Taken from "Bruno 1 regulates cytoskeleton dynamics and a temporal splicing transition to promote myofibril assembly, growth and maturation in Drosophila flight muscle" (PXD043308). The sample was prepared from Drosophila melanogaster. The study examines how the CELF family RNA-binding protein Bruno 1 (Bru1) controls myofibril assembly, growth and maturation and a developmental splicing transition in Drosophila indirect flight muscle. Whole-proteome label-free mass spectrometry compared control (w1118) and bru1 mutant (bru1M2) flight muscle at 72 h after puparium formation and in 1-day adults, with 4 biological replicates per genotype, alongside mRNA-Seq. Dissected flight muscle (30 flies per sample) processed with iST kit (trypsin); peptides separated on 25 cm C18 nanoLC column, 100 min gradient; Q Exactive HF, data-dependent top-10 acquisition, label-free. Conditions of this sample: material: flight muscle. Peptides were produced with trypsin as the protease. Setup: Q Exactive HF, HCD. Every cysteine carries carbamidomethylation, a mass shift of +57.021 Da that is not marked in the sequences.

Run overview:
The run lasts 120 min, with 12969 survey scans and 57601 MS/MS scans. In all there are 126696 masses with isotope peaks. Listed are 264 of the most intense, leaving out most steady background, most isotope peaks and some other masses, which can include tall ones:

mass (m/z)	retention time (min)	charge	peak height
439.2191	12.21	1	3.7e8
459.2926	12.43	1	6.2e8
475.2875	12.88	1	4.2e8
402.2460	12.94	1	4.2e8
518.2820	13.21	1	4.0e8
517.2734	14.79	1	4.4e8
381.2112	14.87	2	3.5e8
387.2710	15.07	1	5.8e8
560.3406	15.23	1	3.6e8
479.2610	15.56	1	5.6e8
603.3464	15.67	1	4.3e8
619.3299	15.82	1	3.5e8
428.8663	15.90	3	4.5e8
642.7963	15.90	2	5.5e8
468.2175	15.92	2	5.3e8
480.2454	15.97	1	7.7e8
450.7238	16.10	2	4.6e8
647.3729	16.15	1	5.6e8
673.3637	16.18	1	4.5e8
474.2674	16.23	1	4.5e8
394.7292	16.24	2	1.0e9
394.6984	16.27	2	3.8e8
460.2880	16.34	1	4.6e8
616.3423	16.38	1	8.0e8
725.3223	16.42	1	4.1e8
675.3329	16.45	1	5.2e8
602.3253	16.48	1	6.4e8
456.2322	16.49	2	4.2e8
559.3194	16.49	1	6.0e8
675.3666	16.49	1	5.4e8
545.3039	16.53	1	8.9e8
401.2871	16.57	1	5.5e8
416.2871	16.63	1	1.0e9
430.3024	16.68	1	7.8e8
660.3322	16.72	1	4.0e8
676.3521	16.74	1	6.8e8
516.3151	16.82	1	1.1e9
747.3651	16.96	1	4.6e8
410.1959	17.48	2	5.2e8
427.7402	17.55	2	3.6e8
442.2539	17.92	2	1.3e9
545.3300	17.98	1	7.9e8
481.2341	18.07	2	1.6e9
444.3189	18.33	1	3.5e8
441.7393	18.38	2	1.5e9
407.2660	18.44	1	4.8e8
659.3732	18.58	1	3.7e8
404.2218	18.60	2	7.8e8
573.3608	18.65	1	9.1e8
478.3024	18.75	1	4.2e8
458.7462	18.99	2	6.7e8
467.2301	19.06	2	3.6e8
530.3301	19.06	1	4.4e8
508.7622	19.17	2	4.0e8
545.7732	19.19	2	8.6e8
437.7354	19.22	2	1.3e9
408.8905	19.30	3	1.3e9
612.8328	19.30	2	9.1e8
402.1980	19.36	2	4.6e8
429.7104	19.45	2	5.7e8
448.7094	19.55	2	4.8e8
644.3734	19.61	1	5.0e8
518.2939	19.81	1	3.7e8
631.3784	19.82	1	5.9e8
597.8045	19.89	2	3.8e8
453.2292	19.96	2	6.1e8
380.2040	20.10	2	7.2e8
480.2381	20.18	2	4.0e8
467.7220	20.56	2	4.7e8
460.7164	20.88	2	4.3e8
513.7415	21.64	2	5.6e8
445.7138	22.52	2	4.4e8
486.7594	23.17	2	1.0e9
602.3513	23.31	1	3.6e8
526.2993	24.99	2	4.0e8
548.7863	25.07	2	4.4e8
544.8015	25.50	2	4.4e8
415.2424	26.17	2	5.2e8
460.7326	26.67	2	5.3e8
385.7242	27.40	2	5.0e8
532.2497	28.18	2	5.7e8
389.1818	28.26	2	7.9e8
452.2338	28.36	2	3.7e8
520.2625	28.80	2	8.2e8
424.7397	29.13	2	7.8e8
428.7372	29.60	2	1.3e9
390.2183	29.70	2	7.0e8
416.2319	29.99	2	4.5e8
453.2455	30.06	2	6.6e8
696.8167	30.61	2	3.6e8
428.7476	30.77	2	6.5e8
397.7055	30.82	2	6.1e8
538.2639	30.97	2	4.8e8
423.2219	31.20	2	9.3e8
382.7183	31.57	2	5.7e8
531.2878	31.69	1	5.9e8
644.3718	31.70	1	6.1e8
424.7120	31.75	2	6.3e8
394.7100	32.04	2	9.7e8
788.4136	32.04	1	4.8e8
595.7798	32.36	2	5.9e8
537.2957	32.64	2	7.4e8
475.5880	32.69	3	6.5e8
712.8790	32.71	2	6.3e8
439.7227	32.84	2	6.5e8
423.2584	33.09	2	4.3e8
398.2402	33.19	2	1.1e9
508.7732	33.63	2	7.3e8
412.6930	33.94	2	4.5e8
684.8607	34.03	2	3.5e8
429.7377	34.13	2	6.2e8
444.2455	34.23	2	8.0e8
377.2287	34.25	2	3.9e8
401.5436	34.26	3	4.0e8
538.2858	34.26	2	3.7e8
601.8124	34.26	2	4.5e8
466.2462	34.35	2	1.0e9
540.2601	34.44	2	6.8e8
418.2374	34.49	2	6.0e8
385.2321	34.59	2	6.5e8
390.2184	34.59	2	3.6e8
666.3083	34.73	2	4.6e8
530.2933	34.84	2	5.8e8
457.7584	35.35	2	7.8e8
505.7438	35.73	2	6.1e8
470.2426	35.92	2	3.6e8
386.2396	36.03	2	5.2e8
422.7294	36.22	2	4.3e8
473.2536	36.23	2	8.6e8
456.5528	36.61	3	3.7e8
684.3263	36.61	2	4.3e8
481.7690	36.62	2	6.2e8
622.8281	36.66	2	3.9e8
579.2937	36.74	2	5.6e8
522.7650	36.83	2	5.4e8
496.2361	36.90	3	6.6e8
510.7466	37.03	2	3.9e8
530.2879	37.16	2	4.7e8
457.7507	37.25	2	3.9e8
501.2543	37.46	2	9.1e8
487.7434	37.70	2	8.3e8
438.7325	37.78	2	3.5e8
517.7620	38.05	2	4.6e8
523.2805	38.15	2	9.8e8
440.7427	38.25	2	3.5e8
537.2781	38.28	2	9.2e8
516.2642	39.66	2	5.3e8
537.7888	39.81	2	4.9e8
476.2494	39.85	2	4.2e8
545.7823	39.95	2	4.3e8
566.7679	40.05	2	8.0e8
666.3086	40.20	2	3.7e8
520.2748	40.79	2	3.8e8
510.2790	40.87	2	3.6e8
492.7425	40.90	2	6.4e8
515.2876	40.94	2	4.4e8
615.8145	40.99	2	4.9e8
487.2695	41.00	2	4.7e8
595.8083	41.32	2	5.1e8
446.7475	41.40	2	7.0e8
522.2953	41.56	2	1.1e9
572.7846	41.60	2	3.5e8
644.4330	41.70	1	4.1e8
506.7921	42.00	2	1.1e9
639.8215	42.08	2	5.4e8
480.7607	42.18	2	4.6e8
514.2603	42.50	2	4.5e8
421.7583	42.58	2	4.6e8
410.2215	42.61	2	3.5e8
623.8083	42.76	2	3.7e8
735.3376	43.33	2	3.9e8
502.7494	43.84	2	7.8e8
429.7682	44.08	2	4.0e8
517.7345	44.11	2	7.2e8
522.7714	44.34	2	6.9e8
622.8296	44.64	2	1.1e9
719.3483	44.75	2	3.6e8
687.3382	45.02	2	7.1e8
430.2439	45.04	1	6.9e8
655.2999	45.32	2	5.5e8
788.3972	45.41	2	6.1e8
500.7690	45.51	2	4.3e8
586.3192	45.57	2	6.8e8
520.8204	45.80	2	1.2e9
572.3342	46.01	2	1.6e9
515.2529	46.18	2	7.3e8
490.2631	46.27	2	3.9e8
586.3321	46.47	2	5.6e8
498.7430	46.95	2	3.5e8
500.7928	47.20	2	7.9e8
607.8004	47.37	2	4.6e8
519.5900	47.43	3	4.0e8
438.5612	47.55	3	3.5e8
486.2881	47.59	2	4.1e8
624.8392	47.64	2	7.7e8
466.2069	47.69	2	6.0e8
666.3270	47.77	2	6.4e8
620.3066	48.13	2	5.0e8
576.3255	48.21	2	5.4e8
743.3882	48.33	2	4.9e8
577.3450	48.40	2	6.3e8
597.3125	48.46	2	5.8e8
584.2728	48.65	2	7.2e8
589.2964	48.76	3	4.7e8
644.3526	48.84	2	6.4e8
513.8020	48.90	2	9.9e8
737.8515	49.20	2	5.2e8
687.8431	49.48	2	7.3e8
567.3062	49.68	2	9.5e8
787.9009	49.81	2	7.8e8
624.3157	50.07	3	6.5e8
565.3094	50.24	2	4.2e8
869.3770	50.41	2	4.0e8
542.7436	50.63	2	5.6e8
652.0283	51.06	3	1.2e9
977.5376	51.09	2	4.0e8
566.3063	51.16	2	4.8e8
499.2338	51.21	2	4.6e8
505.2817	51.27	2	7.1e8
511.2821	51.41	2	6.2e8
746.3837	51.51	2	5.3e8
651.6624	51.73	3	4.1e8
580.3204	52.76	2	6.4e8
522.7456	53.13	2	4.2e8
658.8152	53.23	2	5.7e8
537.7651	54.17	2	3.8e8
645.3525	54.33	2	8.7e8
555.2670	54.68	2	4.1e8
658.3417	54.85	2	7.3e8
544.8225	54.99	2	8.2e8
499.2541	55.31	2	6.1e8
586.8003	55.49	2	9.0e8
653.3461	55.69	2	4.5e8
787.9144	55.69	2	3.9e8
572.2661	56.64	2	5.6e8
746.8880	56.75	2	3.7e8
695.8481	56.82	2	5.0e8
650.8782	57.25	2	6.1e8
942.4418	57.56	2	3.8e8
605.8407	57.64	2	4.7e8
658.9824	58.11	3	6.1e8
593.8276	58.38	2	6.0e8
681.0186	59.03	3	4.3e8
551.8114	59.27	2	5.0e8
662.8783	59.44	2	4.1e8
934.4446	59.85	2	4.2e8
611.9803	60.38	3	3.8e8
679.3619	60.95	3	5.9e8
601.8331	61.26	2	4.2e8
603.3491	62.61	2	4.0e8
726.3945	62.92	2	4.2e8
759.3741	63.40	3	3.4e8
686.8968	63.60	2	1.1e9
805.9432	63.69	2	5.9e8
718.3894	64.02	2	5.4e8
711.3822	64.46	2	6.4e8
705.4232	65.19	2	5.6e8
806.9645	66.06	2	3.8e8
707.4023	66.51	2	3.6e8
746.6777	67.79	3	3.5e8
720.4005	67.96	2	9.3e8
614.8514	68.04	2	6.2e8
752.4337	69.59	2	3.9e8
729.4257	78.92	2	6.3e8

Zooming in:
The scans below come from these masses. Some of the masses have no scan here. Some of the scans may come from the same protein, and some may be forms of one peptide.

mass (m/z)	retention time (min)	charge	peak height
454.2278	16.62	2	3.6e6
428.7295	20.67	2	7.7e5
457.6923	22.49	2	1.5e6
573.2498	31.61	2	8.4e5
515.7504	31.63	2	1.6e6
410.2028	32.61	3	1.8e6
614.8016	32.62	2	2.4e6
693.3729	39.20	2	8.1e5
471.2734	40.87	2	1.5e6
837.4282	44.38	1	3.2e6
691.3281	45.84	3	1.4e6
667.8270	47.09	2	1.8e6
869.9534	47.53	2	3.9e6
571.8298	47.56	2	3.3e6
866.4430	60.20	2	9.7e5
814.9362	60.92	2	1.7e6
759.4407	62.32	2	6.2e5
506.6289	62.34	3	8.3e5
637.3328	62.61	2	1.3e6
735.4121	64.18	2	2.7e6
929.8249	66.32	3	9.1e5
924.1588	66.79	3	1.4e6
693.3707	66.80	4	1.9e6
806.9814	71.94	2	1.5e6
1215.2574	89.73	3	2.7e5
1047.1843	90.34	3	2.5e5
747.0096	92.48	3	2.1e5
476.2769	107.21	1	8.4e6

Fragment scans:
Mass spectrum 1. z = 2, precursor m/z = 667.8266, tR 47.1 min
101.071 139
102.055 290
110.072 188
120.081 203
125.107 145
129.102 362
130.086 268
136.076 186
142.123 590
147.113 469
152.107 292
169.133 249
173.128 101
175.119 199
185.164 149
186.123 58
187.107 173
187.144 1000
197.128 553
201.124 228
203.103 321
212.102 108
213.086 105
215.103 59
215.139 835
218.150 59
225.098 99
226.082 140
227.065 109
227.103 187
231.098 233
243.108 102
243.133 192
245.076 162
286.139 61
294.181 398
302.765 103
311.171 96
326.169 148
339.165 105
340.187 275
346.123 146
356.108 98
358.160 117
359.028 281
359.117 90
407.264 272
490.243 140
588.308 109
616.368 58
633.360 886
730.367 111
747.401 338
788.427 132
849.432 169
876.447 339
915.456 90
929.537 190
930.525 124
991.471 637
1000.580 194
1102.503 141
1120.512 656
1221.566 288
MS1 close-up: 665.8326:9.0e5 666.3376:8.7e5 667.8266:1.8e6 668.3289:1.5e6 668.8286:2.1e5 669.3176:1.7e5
Proposed peptides:
1. LTEDENPELFK: 0.99
Identified fragments: immonium E 102.055, immonium F 120.081, y1-H2O 129.102, y1-NH3 130.086, y1 147.113, a2 187.144, b2-H2O 197.128, internal TE-CO 203.103, internal NP 212.102, internal TE-H2O 213.086, b2 215.139, internal ED-H2O 227.065, internal PE 227.103, internal TE 231.098, internal EL 243.133, internal ED 245.076, y2 294.181, b3-H2O 326.169, internal PEL 340.187, internal TED 346.123, internal DEN 359.117, y3 407.264, y5 633.360, y6 747.401, y7 876.447, y8 991.471, y9-H2O 1102.503, y9 1120.512, y10 1221.566

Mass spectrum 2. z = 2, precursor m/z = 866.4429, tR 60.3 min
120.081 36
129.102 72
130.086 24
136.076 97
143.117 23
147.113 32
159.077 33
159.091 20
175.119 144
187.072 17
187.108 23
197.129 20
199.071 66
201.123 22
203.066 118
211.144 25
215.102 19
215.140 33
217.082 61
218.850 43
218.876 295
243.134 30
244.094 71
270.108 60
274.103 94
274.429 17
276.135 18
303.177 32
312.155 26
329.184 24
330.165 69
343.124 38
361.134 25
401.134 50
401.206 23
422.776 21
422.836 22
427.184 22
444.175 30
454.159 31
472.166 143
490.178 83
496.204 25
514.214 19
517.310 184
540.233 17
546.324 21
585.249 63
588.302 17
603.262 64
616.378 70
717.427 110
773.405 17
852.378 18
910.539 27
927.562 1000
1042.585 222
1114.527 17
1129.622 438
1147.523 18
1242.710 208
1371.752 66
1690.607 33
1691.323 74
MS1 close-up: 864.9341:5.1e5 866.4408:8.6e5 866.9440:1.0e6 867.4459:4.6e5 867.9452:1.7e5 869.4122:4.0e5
Proposed peptides:
1. SDASELSDPLTVTLQR: 0.99
Identified fragments: internal AS 159.077, y1 175.119, internal DA 187.072, internal LT-H2O 197.129, internal SE-H2O 199.071, internal LS 201.123, b2 203.066, internal PL 211.144, internal LT 215.140, internal SE 217.082, internal EL 243.134, b3 274.103, y2 303.177, internal SEL-H2O 312.155, internal SEL 330.165, b4-H2O 343.124, b4 361.134, internal ASEL 401.206, b5-H2O 472.166, b5 490.178, y4 517.310, b6-H2O 585.249, b6 603.262, y5 616.378, y6 717.427, y8-NH3 910.539, y8 927.562, y9 1042.585, y10 1129.622, y11 1242.710, y12 1371.752

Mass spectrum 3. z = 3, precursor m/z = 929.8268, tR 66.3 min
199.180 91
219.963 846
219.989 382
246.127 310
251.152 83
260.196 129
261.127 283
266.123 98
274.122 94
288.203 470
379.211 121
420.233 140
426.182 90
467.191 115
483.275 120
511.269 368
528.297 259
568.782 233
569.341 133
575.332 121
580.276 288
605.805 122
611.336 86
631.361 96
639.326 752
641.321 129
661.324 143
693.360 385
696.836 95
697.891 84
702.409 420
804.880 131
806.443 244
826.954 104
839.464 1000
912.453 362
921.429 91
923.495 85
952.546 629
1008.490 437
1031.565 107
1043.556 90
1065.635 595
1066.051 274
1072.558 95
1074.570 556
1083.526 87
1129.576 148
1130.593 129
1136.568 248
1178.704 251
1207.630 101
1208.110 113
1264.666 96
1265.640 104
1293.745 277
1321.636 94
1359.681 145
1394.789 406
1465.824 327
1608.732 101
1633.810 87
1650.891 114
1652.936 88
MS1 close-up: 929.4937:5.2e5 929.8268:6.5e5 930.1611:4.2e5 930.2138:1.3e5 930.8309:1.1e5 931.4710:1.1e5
Proposed peptides:
1. IM[Oxidation]IHQPSGGAQGQATDILIHAEEIIK isolated at M+1: 0.99
Identified fragments: internal IH 251.152, y2 260.196, b2 261.127, internal HQ 266.123, internal IHQ 379.211, y7++ 420.233, internal HAEE 467.191, a4 483.275, b4 511.269, b11++ 568.782, b5-CH4SO 575.332, a5 611.336, y5 631.361, b5 639.326, b13++ 661.324, b14++ 696.836, y12++ 697.891, y6 702.409, b16++ 804.880, y7 839.464, prec-H2O+++ 923.495, y8 952.546, b10 1008.490, y9 1065.635, y21-NH3++ 1066.051, b11-CH4SO 1072.558, y21++ 1074.570, y22-H2O++ 1129.576, b11 1136.568, y10 1178.704, y11 1293.745, b13 1321.636, y12 1394.789, y13 1465.824, b16 1608.732, y15 1650.891

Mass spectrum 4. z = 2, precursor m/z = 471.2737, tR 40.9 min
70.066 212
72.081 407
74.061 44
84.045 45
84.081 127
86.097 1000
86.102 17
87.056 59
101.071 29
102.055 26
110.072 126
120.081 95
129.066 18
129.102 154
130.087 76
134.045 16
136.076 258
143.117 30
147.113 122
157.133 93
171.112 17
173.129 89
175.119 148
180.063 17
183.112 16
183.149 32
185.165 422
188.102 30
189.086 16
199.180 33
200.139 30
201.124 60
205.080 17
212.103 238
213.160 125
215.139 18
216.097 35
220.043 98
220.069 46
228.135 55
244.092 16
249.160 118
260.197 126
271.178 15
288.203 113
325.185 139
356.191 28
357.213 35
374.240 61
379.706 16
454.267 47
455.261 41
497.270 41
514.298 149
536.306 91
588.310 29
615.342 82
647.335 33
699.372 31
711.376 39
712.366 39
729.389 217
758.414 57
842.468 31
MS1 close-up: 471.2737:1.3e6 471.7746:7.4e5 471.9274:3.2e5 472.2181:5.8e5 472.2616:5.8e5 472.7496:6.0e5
Proposed peptides:
1. VLNTPELR: 0.99
Identified fragments: immonium P 70.066, immonium V 72.081, immonium T 74.061, immonium E-H2O 84.045, immonium L/I 86.097, immonium N 87.056, immonium E 102.055, y1 175.119, a2 185.165, internal NT-CO 188.102, internal LN-CO 200.139, b2 213.160, internal NT 216.097, internal LN 228.135, y2-NH3 271.178, y2 288.203, y6-H2O++ 356.191, y4-NH3 497.270, y4 514.298, y5 615.342, y6-H2O 711.376, y6-NH3 712.366, y6 729.389, y7 842.468

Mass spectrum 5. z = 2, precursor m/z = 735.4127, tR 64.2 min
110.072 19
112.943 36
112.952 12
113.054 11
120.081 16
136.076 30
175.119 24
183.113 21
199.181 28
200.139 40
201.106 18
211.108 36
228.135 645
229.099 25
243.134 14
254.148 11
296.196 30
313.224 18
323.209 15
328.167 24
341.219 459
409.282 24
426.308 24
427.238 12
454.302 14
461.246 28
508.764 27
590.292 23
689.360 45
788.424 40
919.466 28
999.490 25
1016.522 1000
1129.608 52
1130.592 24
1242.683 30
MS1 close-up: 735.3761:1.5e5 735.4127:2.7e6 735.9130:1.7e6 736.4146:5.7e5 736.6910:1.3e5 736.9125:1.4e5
Proposed peptides:
1. INLIPMVVEQTGR: 0.99
Identified fragments: y1 175.119, a2 200.139, internal PM-CO 201.106, b2-NH3 211.108, b2 228.135, internal PM 229.099, a3 313.224, b3-H2O 323.209, internal PMV 328.167, b3 341.219, a4 426.308, internal PMVV 427.238, b4 454.302, y4 461.246, y9++ 508.764, y5 590.292, y6 689.360, y7 788.424, y8 919.466, y9-NH3 999.490, y9 1016.522, y10 1129.608, y11 1242.683

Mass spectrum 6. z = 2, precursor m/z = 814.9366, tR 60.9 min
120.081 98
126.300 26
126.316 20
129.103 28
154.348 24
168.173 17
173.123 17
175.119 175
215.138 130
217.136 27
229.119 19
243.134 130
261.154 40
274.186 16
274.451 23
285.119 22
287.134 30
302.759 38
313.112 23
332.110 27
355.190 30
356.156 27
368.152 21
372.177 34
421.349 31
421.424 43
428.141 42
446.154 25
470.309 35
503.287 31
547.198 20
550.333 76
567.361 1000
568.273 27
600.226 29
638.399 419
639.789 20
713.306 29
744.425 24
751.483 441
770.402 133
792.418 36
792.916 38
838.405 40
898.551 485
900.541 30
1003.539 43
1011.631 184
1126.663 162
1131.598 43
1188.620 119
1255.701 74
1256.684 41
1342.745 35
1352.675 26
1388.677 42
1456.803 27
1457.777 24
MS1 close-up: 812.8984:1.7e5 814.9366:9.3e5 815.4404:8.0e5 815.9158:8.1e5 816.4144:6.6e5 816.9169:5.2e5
Proposed peptides:
1. ATGGSEDLFLAPPVVR: 0.99
Identified fragments: immonium F 120.081, y1 175.119, internal DL 229.119, y2 274.186, b4 287.134, internal SED 332.110, b5-H2O 356.156, y4 470.309, y5-NH3 550.333, y5 567.361, b7-H2O 600.226, y6 638.399, b8-H2O 713.306, y7 751.483, y8 898.551, y9 1011.631, y10 1126.663, y11 1255.701, y12 1342.745
Probable second peptide in the scan: LEEAGGATSAQIELNK/2 at m/z 815.92, with b2 243.134, y2 261.154, b3 372.177, y6 744.425, y9 1003.539, y11 1131.598, y12 1188.620

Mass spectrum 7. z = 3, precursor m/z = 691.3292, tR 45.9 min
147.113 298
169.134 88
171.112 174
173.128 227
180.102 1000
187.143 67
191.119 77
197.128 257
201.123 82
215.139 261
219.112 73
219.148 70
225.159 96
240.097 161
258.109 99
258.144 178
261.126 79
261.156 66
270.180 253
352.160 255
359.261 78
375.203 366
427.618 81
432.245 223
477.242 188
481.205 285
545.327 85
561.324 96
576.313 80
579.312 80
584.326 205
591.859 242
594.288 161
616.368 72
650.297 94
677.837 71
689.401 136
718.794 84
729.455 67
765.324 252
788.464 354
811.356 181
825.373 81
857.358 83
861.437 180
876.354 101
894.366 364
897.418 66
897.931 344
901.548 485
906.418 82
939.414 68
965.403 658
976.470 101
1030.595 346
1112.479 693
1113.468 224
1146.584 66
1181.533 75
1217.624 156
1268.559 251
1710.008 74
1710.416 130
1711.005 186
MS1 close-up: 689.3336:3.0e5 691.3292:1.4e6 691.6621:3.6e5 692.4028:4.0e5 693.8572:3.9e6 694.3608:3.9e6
Proposed peptides:
1. LM[Oxidation]QEEAHAAVDHYSDLVK: 0.90
Identified fragments: y1 147.113, b2-CH4SO 197.128, b2 261.126, y3 359.261, y5 561.324, y12++ 677.837, b15++ 857.358, y7 861.437, y16-H2O++ 897.418, y16-NH3++ 897.931, y16++ 906.418, y8 976.470, y10 1146.584, y11 1217.624
Probable second peptide in the scan: DVHEIVLVGGSTR/2 at m/z 691.38, with b3 352.160, y5 477.242, b4 481.205, b5 594.288, y8 788.464, y9 901.548

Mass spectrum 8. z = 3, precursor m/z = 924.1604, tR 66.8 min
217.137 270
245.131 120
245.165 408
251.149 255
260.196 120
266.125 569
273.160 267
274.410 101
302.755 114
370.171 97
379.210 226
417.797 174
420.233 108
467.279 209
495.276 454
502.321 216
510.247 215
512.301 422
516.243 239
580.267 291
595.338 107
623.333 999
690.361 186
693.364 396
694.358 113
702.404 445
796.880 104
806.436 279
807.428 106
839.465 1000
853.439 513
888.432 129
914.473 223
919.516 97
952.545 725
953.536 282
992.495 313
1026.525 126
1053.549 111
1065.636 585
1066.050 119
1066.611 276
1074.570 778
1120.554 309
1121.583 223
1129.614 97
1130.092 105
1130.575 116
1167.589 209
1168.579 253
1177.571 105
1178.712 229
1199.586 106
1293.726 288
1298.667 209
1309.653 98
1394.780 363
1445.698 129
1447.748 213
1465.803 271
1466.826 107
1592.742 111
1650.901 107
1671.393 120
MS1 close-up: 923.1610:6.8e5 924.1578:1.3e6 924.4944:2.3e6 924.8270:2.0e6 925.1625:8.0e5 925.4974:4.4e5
Proposed peptides:
1. IMIHQPSGGAQGQATDILIHAEEIIK: 0.99
Identified fragments: a2 217.137, b2 245.131, internal IH 251.149, y2 260.196, internal HQ 266.125, internal QPSG 370.171, internal IHQ 379.210, y7++ 420.233, a4 467.279, b4 495.276, y4 502.321, internal MIHQ 510.247, a5 595.338, b5 623.333, y6 702.404, b16++ 796.880, b7 807.428, y7 839.465, y8 952.545, b10 992.495, b20-NH3++ 1026.525, y9 1065.636, y21-NH3++ 1066.050, y21++ 1074.570, b11 1120.554, y22-H2O++ 1129.614, y22-NH3++ 1130.092, b12 1177.571, y10 1178.712, b23++ 1199.586, y11 1293.726, y12 1394.780, y13 1465.803, b16 1592.742, y15 1650.901

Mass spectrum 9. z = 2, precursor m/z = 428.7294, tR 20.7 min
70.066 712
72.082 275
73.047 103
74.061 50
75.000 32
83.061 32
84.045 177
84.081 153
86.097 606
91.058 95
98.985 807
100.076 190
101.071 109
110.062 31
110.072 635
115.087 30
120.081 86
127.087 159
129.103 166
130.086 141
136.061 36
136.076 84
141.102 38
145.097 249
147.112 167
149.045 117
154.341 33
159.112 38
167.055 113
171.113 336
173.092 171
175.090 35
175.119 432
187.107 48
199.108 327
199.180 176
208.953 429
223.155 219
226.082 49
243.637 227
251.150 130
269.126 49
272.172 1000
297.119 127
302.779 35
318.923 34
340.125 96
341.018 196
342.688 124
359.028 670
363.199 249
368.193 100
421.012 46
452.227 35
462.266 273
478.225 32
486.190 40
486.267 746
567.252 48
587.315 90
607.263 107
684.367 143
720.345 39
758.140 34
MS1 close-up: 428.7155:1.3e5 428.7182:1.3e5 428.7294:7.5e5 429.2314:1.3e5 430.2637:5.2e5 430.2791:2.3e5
Proposed peptides:
1. ATPTPVDR: 0.95
Identified fragments: immonium P 70.066, immonium V 72.082, immonium T 74.061, a2 145.097, b2 173.092, y1 175.119, y4++ 243.637, y6++ 342.688, y4 486.267, y5 587.315, y6 684.367

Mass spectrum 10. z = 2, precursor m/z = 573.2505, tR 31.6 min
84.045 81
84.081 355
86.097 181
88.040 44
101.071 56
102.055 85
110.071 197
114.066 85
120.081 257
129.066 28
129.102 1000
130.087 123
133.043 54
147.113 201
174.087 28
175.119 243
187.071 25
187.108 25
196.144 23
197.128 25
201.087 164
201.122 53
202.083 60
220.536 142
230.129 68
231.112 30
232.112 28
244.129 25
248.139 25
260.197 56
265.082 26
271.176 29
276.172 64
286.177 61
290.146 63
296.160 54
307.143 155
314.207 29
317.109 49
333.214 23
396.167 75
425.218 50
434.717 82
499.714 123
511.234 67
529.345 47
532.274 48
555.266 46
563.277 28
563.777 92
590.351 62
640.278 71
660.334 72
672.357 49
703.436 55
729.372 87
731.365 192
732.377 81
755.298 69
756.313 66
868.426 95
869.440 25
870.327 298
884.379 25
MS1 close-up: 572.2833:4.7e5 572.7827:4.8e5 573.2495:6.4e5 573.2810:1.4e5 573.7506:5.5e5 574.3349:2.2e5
Proposed peptides:
1. FKDDEGFCK: 0.99
Identified fragments: immonium E-H2O 84.045, immonium K-NH3 84.081, immonium D 88.040, immonium E 102.055, immonium F 120.081, y1-H2O 129.102, y1-NH3 130.087, immonium C(cam) 133.043, y1 147.113, b2 276.172, y2 307.143, y8++ 499.714, y4 511.234, y5 640.278, y6 755.298, y7 870.327

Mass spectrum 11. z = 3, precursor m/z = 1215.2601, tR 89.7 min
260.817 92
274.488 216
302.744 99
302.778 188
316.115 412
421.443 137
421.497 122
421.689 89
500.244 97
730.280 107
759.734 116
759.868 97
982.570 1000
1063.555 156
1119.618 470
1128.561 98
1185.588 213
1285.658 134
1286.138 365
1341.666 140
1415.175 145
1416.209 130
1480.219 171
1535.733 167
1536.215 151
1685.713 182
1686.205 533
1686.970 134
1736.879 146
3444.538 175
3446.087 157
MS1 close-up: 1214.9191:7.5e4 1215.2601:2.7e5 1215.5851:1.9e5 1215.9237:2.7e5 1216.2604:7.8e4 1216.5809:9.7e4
Proposed peptides:
1. GEELQQEMQTVDEFLESTGMQIHPQLLENLR isolated at M+1: 0.85
2. none of these: 0.15
Identified fragments: b3 316.115, y8 982.570, y18++ 1063.555, y9 1119.618, y20++ 1185.588, y22++ 1285.658, y24++ 1415.175, y15 1736.879

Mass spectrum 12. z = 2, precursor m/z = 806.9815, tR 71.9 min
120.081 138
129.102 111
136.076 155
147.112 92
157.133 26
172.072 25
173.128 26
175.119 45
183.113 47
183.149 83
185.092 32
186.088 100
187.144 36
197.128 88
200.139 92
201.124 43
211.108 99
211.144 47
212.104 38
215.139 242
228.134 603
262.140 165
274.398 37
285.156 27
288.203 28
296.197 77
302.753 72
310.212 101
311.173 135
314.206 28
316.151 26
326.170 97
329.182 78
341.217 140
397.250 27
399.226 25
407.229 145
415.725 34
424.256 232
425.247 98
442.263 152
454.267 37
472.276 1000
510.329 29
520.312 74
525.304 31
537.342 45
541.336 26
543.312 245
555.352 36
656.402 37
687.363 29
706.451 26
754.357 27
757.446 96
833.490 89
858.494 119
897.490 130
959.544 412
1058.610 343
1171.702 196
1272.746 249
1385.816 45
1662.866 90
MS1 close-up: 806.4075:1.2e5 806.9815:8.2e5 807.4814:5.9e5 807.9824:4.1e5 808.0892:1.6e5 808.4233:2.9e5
Proposed peptides:
1. LNLTLVTTTLAPLDK: 0.99
Identified fragments: y1-H2O 129.102, y1 147.112, internal VT-CO 173.128, internal VT-H2O 183.113, internal PL-CO 183.149, internal LT-CO 187.144, internal LT-H2O 197.128, a2 200.139, internal VT 201.124, b2-NH3 211.108, internal PL 211.144, internal LT 215.139, b2 228.134, y2 262.140, internal TLV-H2O 296.197, internal NLT-H2O 311.173, internal TLV 314.206, internal PLD 326.170, internal NLT 329.182, b3 341.217, b4-H2O 424.256, b4-NH3 425.247, b4 442.263, y4-H2O 454.267, y4 472.276, y5-H2O 525.304, b5-H2O 537.342, y5 543.312, b5 555.352, y6 656.402, y7 757.446, y8 858.494, y9 959.544, y10 1058.610, y11 1171.702, y12 1272.746, y13 1385.816

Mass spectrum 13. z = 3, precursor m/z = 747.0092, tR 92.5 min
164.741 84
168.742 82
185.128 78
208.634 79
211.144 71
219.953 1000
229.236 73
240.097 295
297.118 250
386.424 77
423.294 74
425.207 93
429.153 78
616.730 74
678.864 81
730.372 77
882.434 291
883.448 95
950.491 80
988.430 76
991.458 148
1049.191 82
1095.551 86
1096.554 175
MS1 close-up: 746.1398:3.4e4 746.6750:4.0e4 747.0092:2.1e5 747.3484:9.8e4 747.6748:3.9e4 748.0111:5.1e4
Proposed peptides: no confident match

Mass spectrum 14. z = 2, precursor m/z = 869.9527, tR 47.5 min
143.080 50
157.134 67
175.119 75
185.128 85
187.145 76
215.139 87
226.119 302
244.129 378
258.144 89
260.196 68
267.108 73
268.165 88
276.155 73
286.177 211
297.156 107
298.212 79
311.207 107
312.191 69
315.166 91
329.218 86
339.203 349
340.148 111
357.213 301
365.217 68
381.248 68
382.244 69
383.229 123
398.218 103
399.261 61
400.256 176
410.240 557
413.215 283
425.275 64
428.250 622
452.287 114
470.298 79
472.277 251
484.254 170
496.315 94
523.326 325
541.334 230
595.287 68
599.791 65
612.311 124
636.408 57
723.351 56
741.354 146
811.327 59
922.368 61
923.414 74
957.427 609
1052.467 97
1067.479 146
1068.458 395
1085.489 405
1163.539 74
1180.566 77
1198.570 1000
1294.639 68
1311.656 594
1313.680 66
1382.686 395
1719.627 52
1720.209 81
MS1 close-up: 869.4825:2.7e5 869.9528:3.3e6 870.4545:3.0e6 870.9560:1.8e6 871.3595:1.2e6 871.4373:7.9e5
Proposed peptides:
1. AATLAILQSEEQAHEK: 0.99
Identified fragments: b2 143.080, internal LA-CO 157.134, internal LA 185.128, internal TL-CO 187.145, internal TL 215.139, b3-H2O 226.119, b3 244.129, y2-H2O 258.144, internal HE 267.108, internal ATL-H2O 268.165, y2 276.155, internal ATL 286.177, internal LAI 298.212, a4 329.218, b4-H2O 339.203, b4 357.213, internal TLAI 399.261, a5 400.256, b5-H2O 410.240, y3 413.215, b5 428.250, y4 484.254, b6-H2O 523.326, b6 541.334, y5-NH3 595.287, y10++ 599.791, y5 612.311, b7-H2O 636.408, y6-H2O 723.351, y6 741.354, y8 957.427, y9-H2O 1067.479, y9-NH3 1068.458, y9 1085.489, y10-H2O 1180.566, y10 1198.570, y11-NH3 1294.639, y11 1311.656, y12 1382.686

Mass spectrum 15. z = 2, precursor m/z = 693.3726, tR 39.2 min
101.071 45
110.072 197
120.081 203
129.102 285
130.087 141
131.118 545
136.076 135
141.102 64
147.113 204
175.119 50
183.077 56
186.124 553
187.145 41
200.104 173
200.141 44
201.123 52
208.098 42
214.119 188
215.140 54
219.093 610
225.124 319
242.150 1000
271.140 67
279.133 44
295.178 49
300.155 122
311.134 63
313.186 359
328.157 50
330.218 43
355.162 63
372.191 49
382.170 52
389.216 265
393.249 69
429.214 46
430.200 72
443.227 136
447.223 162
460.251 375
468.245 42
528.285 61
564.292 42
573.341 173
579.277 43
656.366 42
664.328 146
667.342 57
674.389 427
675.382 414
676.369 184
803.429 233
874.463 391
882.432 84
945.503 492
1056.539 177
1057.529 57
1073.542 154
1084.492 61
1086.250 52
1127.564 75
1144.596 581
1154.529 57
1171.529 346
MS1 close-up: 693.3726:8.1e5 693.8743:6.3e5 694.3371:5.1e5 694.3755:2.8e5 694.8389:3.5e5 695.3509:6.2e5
Proposed peptides:
1. LQAQAAETIANQK: 0.99
Identified fragments: immonium Q 101.071, y1-H2O 129.102, y1-NH3 130.087, y1 147.113, internal TI-CO 187.145, internal QA 200.104, internal TI 215.140, b2-NH3 225.124, b2 242.150, internal AQA 271.140, b3-H2O 295.178, b3 313.186, y3-NH3 372.191, y3 389.216, y4-NH3 443.227, y4 460.251, y10-H2O++ 528.285, y11-NH3++ 564.292, y5 573.341, y6-H2O 656.366, y6 674.389, y7 803.429, y8 874.463, y9 945.503, y10-NH3 1056.539, y10 1073.542, y11-NH3 1127.564, y11 1144.596

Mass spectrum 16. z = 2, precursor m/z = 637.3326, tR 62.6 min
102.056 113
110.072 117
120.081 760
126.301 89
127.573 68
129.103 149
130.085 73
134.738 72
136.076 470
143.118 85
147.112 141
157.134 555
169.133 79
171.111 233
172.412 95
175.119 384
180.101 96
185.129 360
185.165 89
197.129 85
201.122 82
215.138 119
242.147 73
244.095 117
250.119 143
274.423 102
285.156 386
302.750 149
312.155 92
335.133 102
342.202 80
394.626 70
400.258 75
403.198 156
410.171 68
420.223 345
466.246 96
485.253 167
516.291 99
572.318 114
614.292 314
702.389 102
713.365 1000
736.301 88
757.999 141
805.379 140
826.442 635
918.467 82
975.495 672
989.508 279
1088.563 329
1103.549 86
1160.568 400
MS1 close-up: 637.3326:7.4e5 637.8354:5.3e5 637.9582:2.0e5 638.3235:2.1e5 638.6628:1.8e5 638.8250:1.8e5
Proposed peptides:
1. IGNYIVEYFR: 0.99
Identified fragments: immonium E 102.056, immonium F 120.081, immonium Y 136.076, a2 143.118, b2 171.111, y1 175.119, b3 285.156, internal GNY 335.133, internal IVE 342.202, y3 485.253, y4 614.292, y5 713.365, y6 826.442, y7 989.508, y8 1103.549, y9 1160.568

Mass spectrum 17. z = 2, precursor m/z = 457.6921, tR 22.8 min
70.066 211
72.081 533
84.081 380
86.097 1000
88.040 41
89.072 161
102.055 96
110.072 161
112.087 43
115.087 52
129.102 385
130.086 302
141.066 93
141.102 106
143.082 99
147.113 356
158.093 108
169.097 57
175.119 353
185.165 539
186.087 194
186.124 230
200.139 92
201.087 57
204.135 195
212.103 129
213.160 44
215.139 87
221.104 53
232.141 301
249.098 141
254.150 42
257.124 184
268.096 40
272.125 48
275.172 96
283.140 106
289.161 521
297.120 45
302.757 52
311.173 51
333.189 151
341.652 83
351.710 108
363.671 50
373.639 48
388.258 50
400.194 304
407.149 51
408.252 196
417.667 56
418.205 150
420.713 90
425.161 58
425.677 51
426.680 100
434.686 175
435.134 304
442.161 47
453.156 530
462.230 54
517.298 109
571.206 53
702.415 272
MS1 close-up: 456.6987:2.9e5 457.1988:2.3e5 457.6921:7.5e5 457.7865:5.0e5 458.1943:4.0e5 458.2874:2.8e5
Proposed peptides: not identified

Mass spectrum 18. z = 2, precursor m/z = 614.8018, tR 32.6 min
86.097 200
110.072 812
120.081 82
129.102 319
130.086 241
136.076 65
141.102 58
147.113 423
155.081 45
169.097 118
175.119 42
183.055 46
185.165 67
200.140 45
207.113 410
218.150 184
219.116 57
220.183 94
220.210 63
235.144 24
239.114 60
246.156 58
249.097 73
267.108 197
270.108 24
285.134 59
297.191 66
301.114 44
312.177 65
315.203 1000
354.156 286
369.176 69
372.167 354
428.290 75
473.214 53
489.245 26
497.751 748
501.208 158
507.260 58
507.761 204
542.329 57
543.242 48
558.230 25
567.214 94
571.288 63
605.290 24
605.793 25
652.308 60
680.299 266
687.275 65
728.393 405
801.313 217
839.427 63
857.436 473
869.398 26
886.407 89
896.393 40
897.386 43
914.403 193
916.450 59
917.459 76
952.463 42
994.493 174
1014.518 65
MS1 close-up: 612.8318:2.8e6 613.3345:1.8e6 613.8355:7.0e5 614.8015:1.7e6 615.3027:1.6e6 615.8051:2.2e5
Proposed peptides:
1. SFHEGENLPAK: 0.99
Identified fragments: immonium L/I 86.097, immonium H 110.072, immonium F 120.081, y1-H2O 129.102, y1-NH3 130.086, internal PA-CO 141.102, y1 147.113, internal PA 169.097, y2-H2O 200.140, a2 207.113, y2 218.150, internal HE-CO 239.114, internal HE-H2O 249.097, internal HE 267.108, internal FH 285.134, y3-H2O 297.191, internal GEN 301.114, y3 315.203, b3-H2O 354.156, b3 372.167, y4 428.290, a4 473.214, y9++ 497.751, b4 501.208, y5 542.329, b5 558.230, y10++ 571.288, prec-H2O++ 605.793, b6 687.275, y7 728.393, b7 801.313, y8-H2O 839.427, y8 857.436, a8 886.407, b8-H2O 896.393, b8 914.403, y9 994.493

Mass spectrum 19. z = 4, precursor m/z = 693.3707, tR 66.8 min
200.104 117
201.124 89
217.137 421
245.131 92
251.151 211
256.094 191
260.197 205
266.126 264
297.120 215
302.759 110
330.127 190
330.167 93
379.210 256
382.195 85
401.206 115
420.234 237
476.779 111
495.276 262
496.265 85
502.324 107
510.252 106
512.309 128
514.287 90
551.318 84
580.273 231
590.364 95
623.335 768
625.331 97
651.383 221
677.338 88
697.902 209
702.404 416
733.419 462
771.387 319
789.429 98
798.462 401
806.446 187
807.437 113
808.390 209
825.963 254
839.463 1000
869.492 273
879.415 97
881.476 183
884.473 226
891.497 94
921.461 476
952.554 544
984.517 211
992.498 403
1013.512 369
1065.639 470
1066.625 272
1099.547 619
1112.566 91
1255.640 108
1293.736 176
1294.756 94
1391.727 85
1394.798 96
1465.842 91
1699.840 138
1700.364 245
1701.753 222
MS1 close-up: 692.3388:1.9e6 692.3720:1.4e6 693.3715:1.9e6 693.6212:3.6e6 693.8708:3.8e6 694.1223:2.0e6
The same neutral mass as scan 8, in a different charge state and at about the same time. Shared peaks include scan 8's y4, y6, y7, y7++, y8, y9, y11 and y12.
Proposed peptides:
1. IMIHQPSGGAQGQATDILIHAEEIIK: 0.99
Identified fragments: internal AQ 200.104, a2 217.137, b2 245.131, internal IH 251.151, y2 260.197, internal HQ 266.126, internal TDI 330.167, internal IHQ 379.210, internal ATDI 401.206, y7++ 420.234, y8++ 476.779, b4 495.276, y4 502.324, internal MIHQ 510.252, b5 623.335, y12++ 697.902, y6 702.404, y13++ 733.419, y15++ 825.963, y7 839.463, y16-NH3++ 881.476, b9 921.461, y8 952.554, b10 992.498, y9 1065.639, y11 1293.736, y12 1394.798, y13 1465.842

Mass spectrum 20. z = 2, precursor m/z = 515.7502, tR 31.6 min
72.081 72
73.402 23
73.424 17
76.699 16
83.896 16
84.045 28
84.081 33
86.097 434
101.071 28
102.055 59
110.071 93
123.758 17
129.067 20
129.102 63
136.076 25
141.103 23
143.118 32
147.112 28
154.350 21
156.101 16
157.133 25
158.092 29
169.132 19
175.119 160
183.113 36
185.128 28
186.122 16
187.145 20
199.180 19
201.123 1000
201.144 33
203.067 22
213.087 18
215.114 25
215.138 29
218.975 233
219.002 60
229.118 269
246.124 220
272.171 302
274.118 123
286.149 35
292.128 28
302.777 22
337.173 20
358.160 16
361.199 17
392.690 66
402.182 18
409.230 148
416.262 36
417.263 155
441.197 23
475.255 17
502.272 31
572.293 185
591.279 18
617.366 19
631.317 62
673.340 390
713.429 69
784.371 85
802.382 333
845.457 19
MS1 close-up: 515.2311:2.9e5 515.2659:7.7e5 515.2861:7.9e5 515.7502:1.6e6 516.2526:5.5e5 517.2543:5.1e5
Proposed peptides:
1. DLETYHPR: 0.99
Identified fragments: immonium E-H2O 84.045, immonium L/I 86.097, immonium E 102.055, immonium H 110.071, immonium Y 136.076, y1-NH3 158.092, y1 175.119, a2 201.123, b2 229.118, y2 272.171, y5++ 337.173, b3 358.160, y6-H2O++ 392.690, y3 409.230, b4-H2O 441.197, y4 572.293, y5 673.340, y6-H2O 784.371, y6 802.382

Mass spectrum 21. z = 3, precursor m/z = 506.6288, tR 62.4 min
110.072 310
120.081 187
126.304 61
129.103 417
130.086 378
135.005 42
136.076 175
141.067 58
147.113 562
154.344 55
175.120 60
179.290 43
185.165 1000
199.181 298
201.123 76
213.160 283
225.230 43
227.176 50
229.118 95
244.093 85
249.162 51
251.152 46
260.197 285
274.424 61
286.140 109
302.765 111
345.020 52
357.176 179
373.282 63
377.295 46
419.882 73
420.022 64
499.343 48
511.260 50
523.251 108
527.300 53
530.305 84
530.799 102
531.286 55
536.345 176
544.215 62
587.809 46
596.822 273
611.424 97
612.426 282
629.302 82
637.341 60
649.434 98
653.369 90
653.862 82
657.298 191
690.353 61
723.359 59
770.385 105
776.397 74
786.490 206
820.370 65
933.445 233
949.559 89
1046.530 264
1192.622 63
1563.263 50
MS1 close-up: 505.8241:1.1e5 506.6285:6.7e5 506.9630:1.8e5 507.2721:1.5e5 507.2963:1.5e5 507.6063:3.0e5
Proposed peptides:
1. VLIDQYHIYLLK: 0.99
Identified fragments: immonium H 110.072, y1-H2O 129.103, y1-NH3 130.086, immonium Y 136.076, y1 147.113, a2 185.165, internal LI-CO 199.181, internal ID-CO 201.123, b2 213.160, internal LI 227.176, internal ID 229.118, internal DQ 244.093, internal HI 251.152, y2 260.197, internal IDQ 357.176, y3 373.282, internal HIYL 527.300, y8-NH3++ 530.799, y4 536.345, internal DQYH 544.215, y9++ 596.822, y5 649.434, y10++ 653.369, y6 786.490, y7 949.559

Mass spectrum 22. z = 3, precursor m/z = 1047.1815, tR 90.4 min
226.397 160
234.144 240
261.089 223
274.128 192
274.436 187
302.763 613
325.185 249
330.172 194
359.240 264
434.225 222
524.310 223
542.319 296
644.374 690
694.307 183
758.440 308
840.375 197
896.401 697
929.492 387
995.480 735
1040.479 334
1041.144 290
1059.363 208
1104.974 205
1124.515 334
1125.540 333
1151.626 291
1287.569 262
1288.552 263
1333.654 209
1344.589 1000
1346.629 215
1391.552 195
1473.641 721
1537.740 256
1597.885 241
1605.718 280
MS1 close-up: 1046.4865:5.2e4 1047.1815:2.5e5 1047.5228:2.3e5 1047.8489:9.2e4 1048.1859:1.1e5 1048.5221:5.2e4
Proposed peptides:
1. VIVTEVDPINALQAAMEGYEVTTMEEASK isolated at M+1: 0.90
Identified fragments: y2 234.144, internal ME 261.089, internal PIN 325.185, y4 434.225, b5-H2O 524.310, b5 542.319, y6 694.307, y8 896.401, y9 995.480, y10 1124.515, b11 1151.626, y11 1287.569, y12 1344.589, y13 1473.641

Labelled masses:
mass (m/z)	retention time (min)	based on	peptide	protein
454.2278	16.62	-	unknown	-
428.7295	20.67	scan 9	ATPTPVDR	MnM
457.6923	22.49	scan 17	unknown	-
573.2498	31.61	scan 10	FKDDEGFCK	mod
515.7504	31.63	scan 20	DLETYHPR	MnM
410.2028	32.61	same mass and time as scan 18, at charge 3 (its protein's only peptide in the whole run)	SFHEGENLPAK	IP19903p (C6SV36) (rests on one peptide)
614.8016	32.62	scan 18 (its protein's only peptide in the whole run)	SFHEGENLPAK	IP19903p (C6SV36) (rests on one peptide)
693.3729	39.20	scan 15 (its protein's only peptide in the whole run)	LQAQAAETIANQK	SCaMC (rests on one peptide)
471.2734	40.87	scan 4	VLNTPELR	Got1
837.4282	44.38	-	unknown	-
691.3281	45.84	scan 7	LM[Oxidation]QEEAHAAVDHYSDLVK	MnM
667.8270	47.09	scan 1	LTEDENPELFK	Timmdc1
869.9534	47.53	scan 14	AATLAILQSEEQAHEK	MnM
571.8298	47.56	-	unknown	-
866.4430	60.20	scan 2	SDASELSDPLTVTLQR	MnM
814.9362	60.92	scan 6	ATGGSEDLFLAPPVVR	MnM
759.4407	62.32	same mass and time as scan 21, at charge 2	VLIDQYHIYLLK	Got1
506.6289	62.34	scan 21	VLIDQYHIYLLK	Got1
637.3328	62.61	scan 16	IGNYIVEYFR	MnM
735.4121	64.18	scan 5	INLIPMVVEQTGR	ClpP
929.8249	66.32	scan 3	IM[Oxidation]IHQPSGGAQGQATDILIHAEEIIK isolated at M+1	ClpP
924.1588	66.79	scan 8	IMIHQPSGGAQGQATDILIHAEEIIK	ClpP
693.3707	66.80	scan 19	IMIHQPSGGAQGQATDILIHAEEIIK	ClpP
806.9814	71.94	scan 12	LNLTLVTTTLAPLDK	MnM
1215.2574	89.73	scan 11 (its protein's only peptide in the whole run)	GEELQQEMQTVDEFLESTGMQIHPQLLENLR isolated at M+1	Dbp21E2 (rests on one peptide)
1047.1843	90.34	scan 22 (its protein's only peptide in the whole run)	VIVTEVDPINALQAAMEGYEVTTMEEASK isolated at M+1	Ahcy (rests on one peptide)
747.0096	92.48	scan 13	unknown	-
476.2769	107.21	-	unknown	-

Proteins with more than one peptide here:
- Scans 2, 6, 7, 9, 12, 14, 16 and 20: 8 peptides of Myomesin and myosin binding protein (MnM, Q9VZT8). These scans cover residues 83-90, 117-132, 358-367, 535-549, 993-1000, 1147-1164, 1211-1226 and 1366-1381 of its 1443 residues.
- Scans 3, 5, 8 and 19: 2 peptides of ATP-dependent Clp protease proteolytic subunit (ClpP, Q9VKY3). These scans cover residues 27-39 and 146-171 of its 253 residues.
- Scans 4 and 21: 2 peptides of Aspartate aminotransferase, cytoplasmic (Got1, Q8IHB4). These scans cover residues 334-341 and 397-408 of its 448 residues.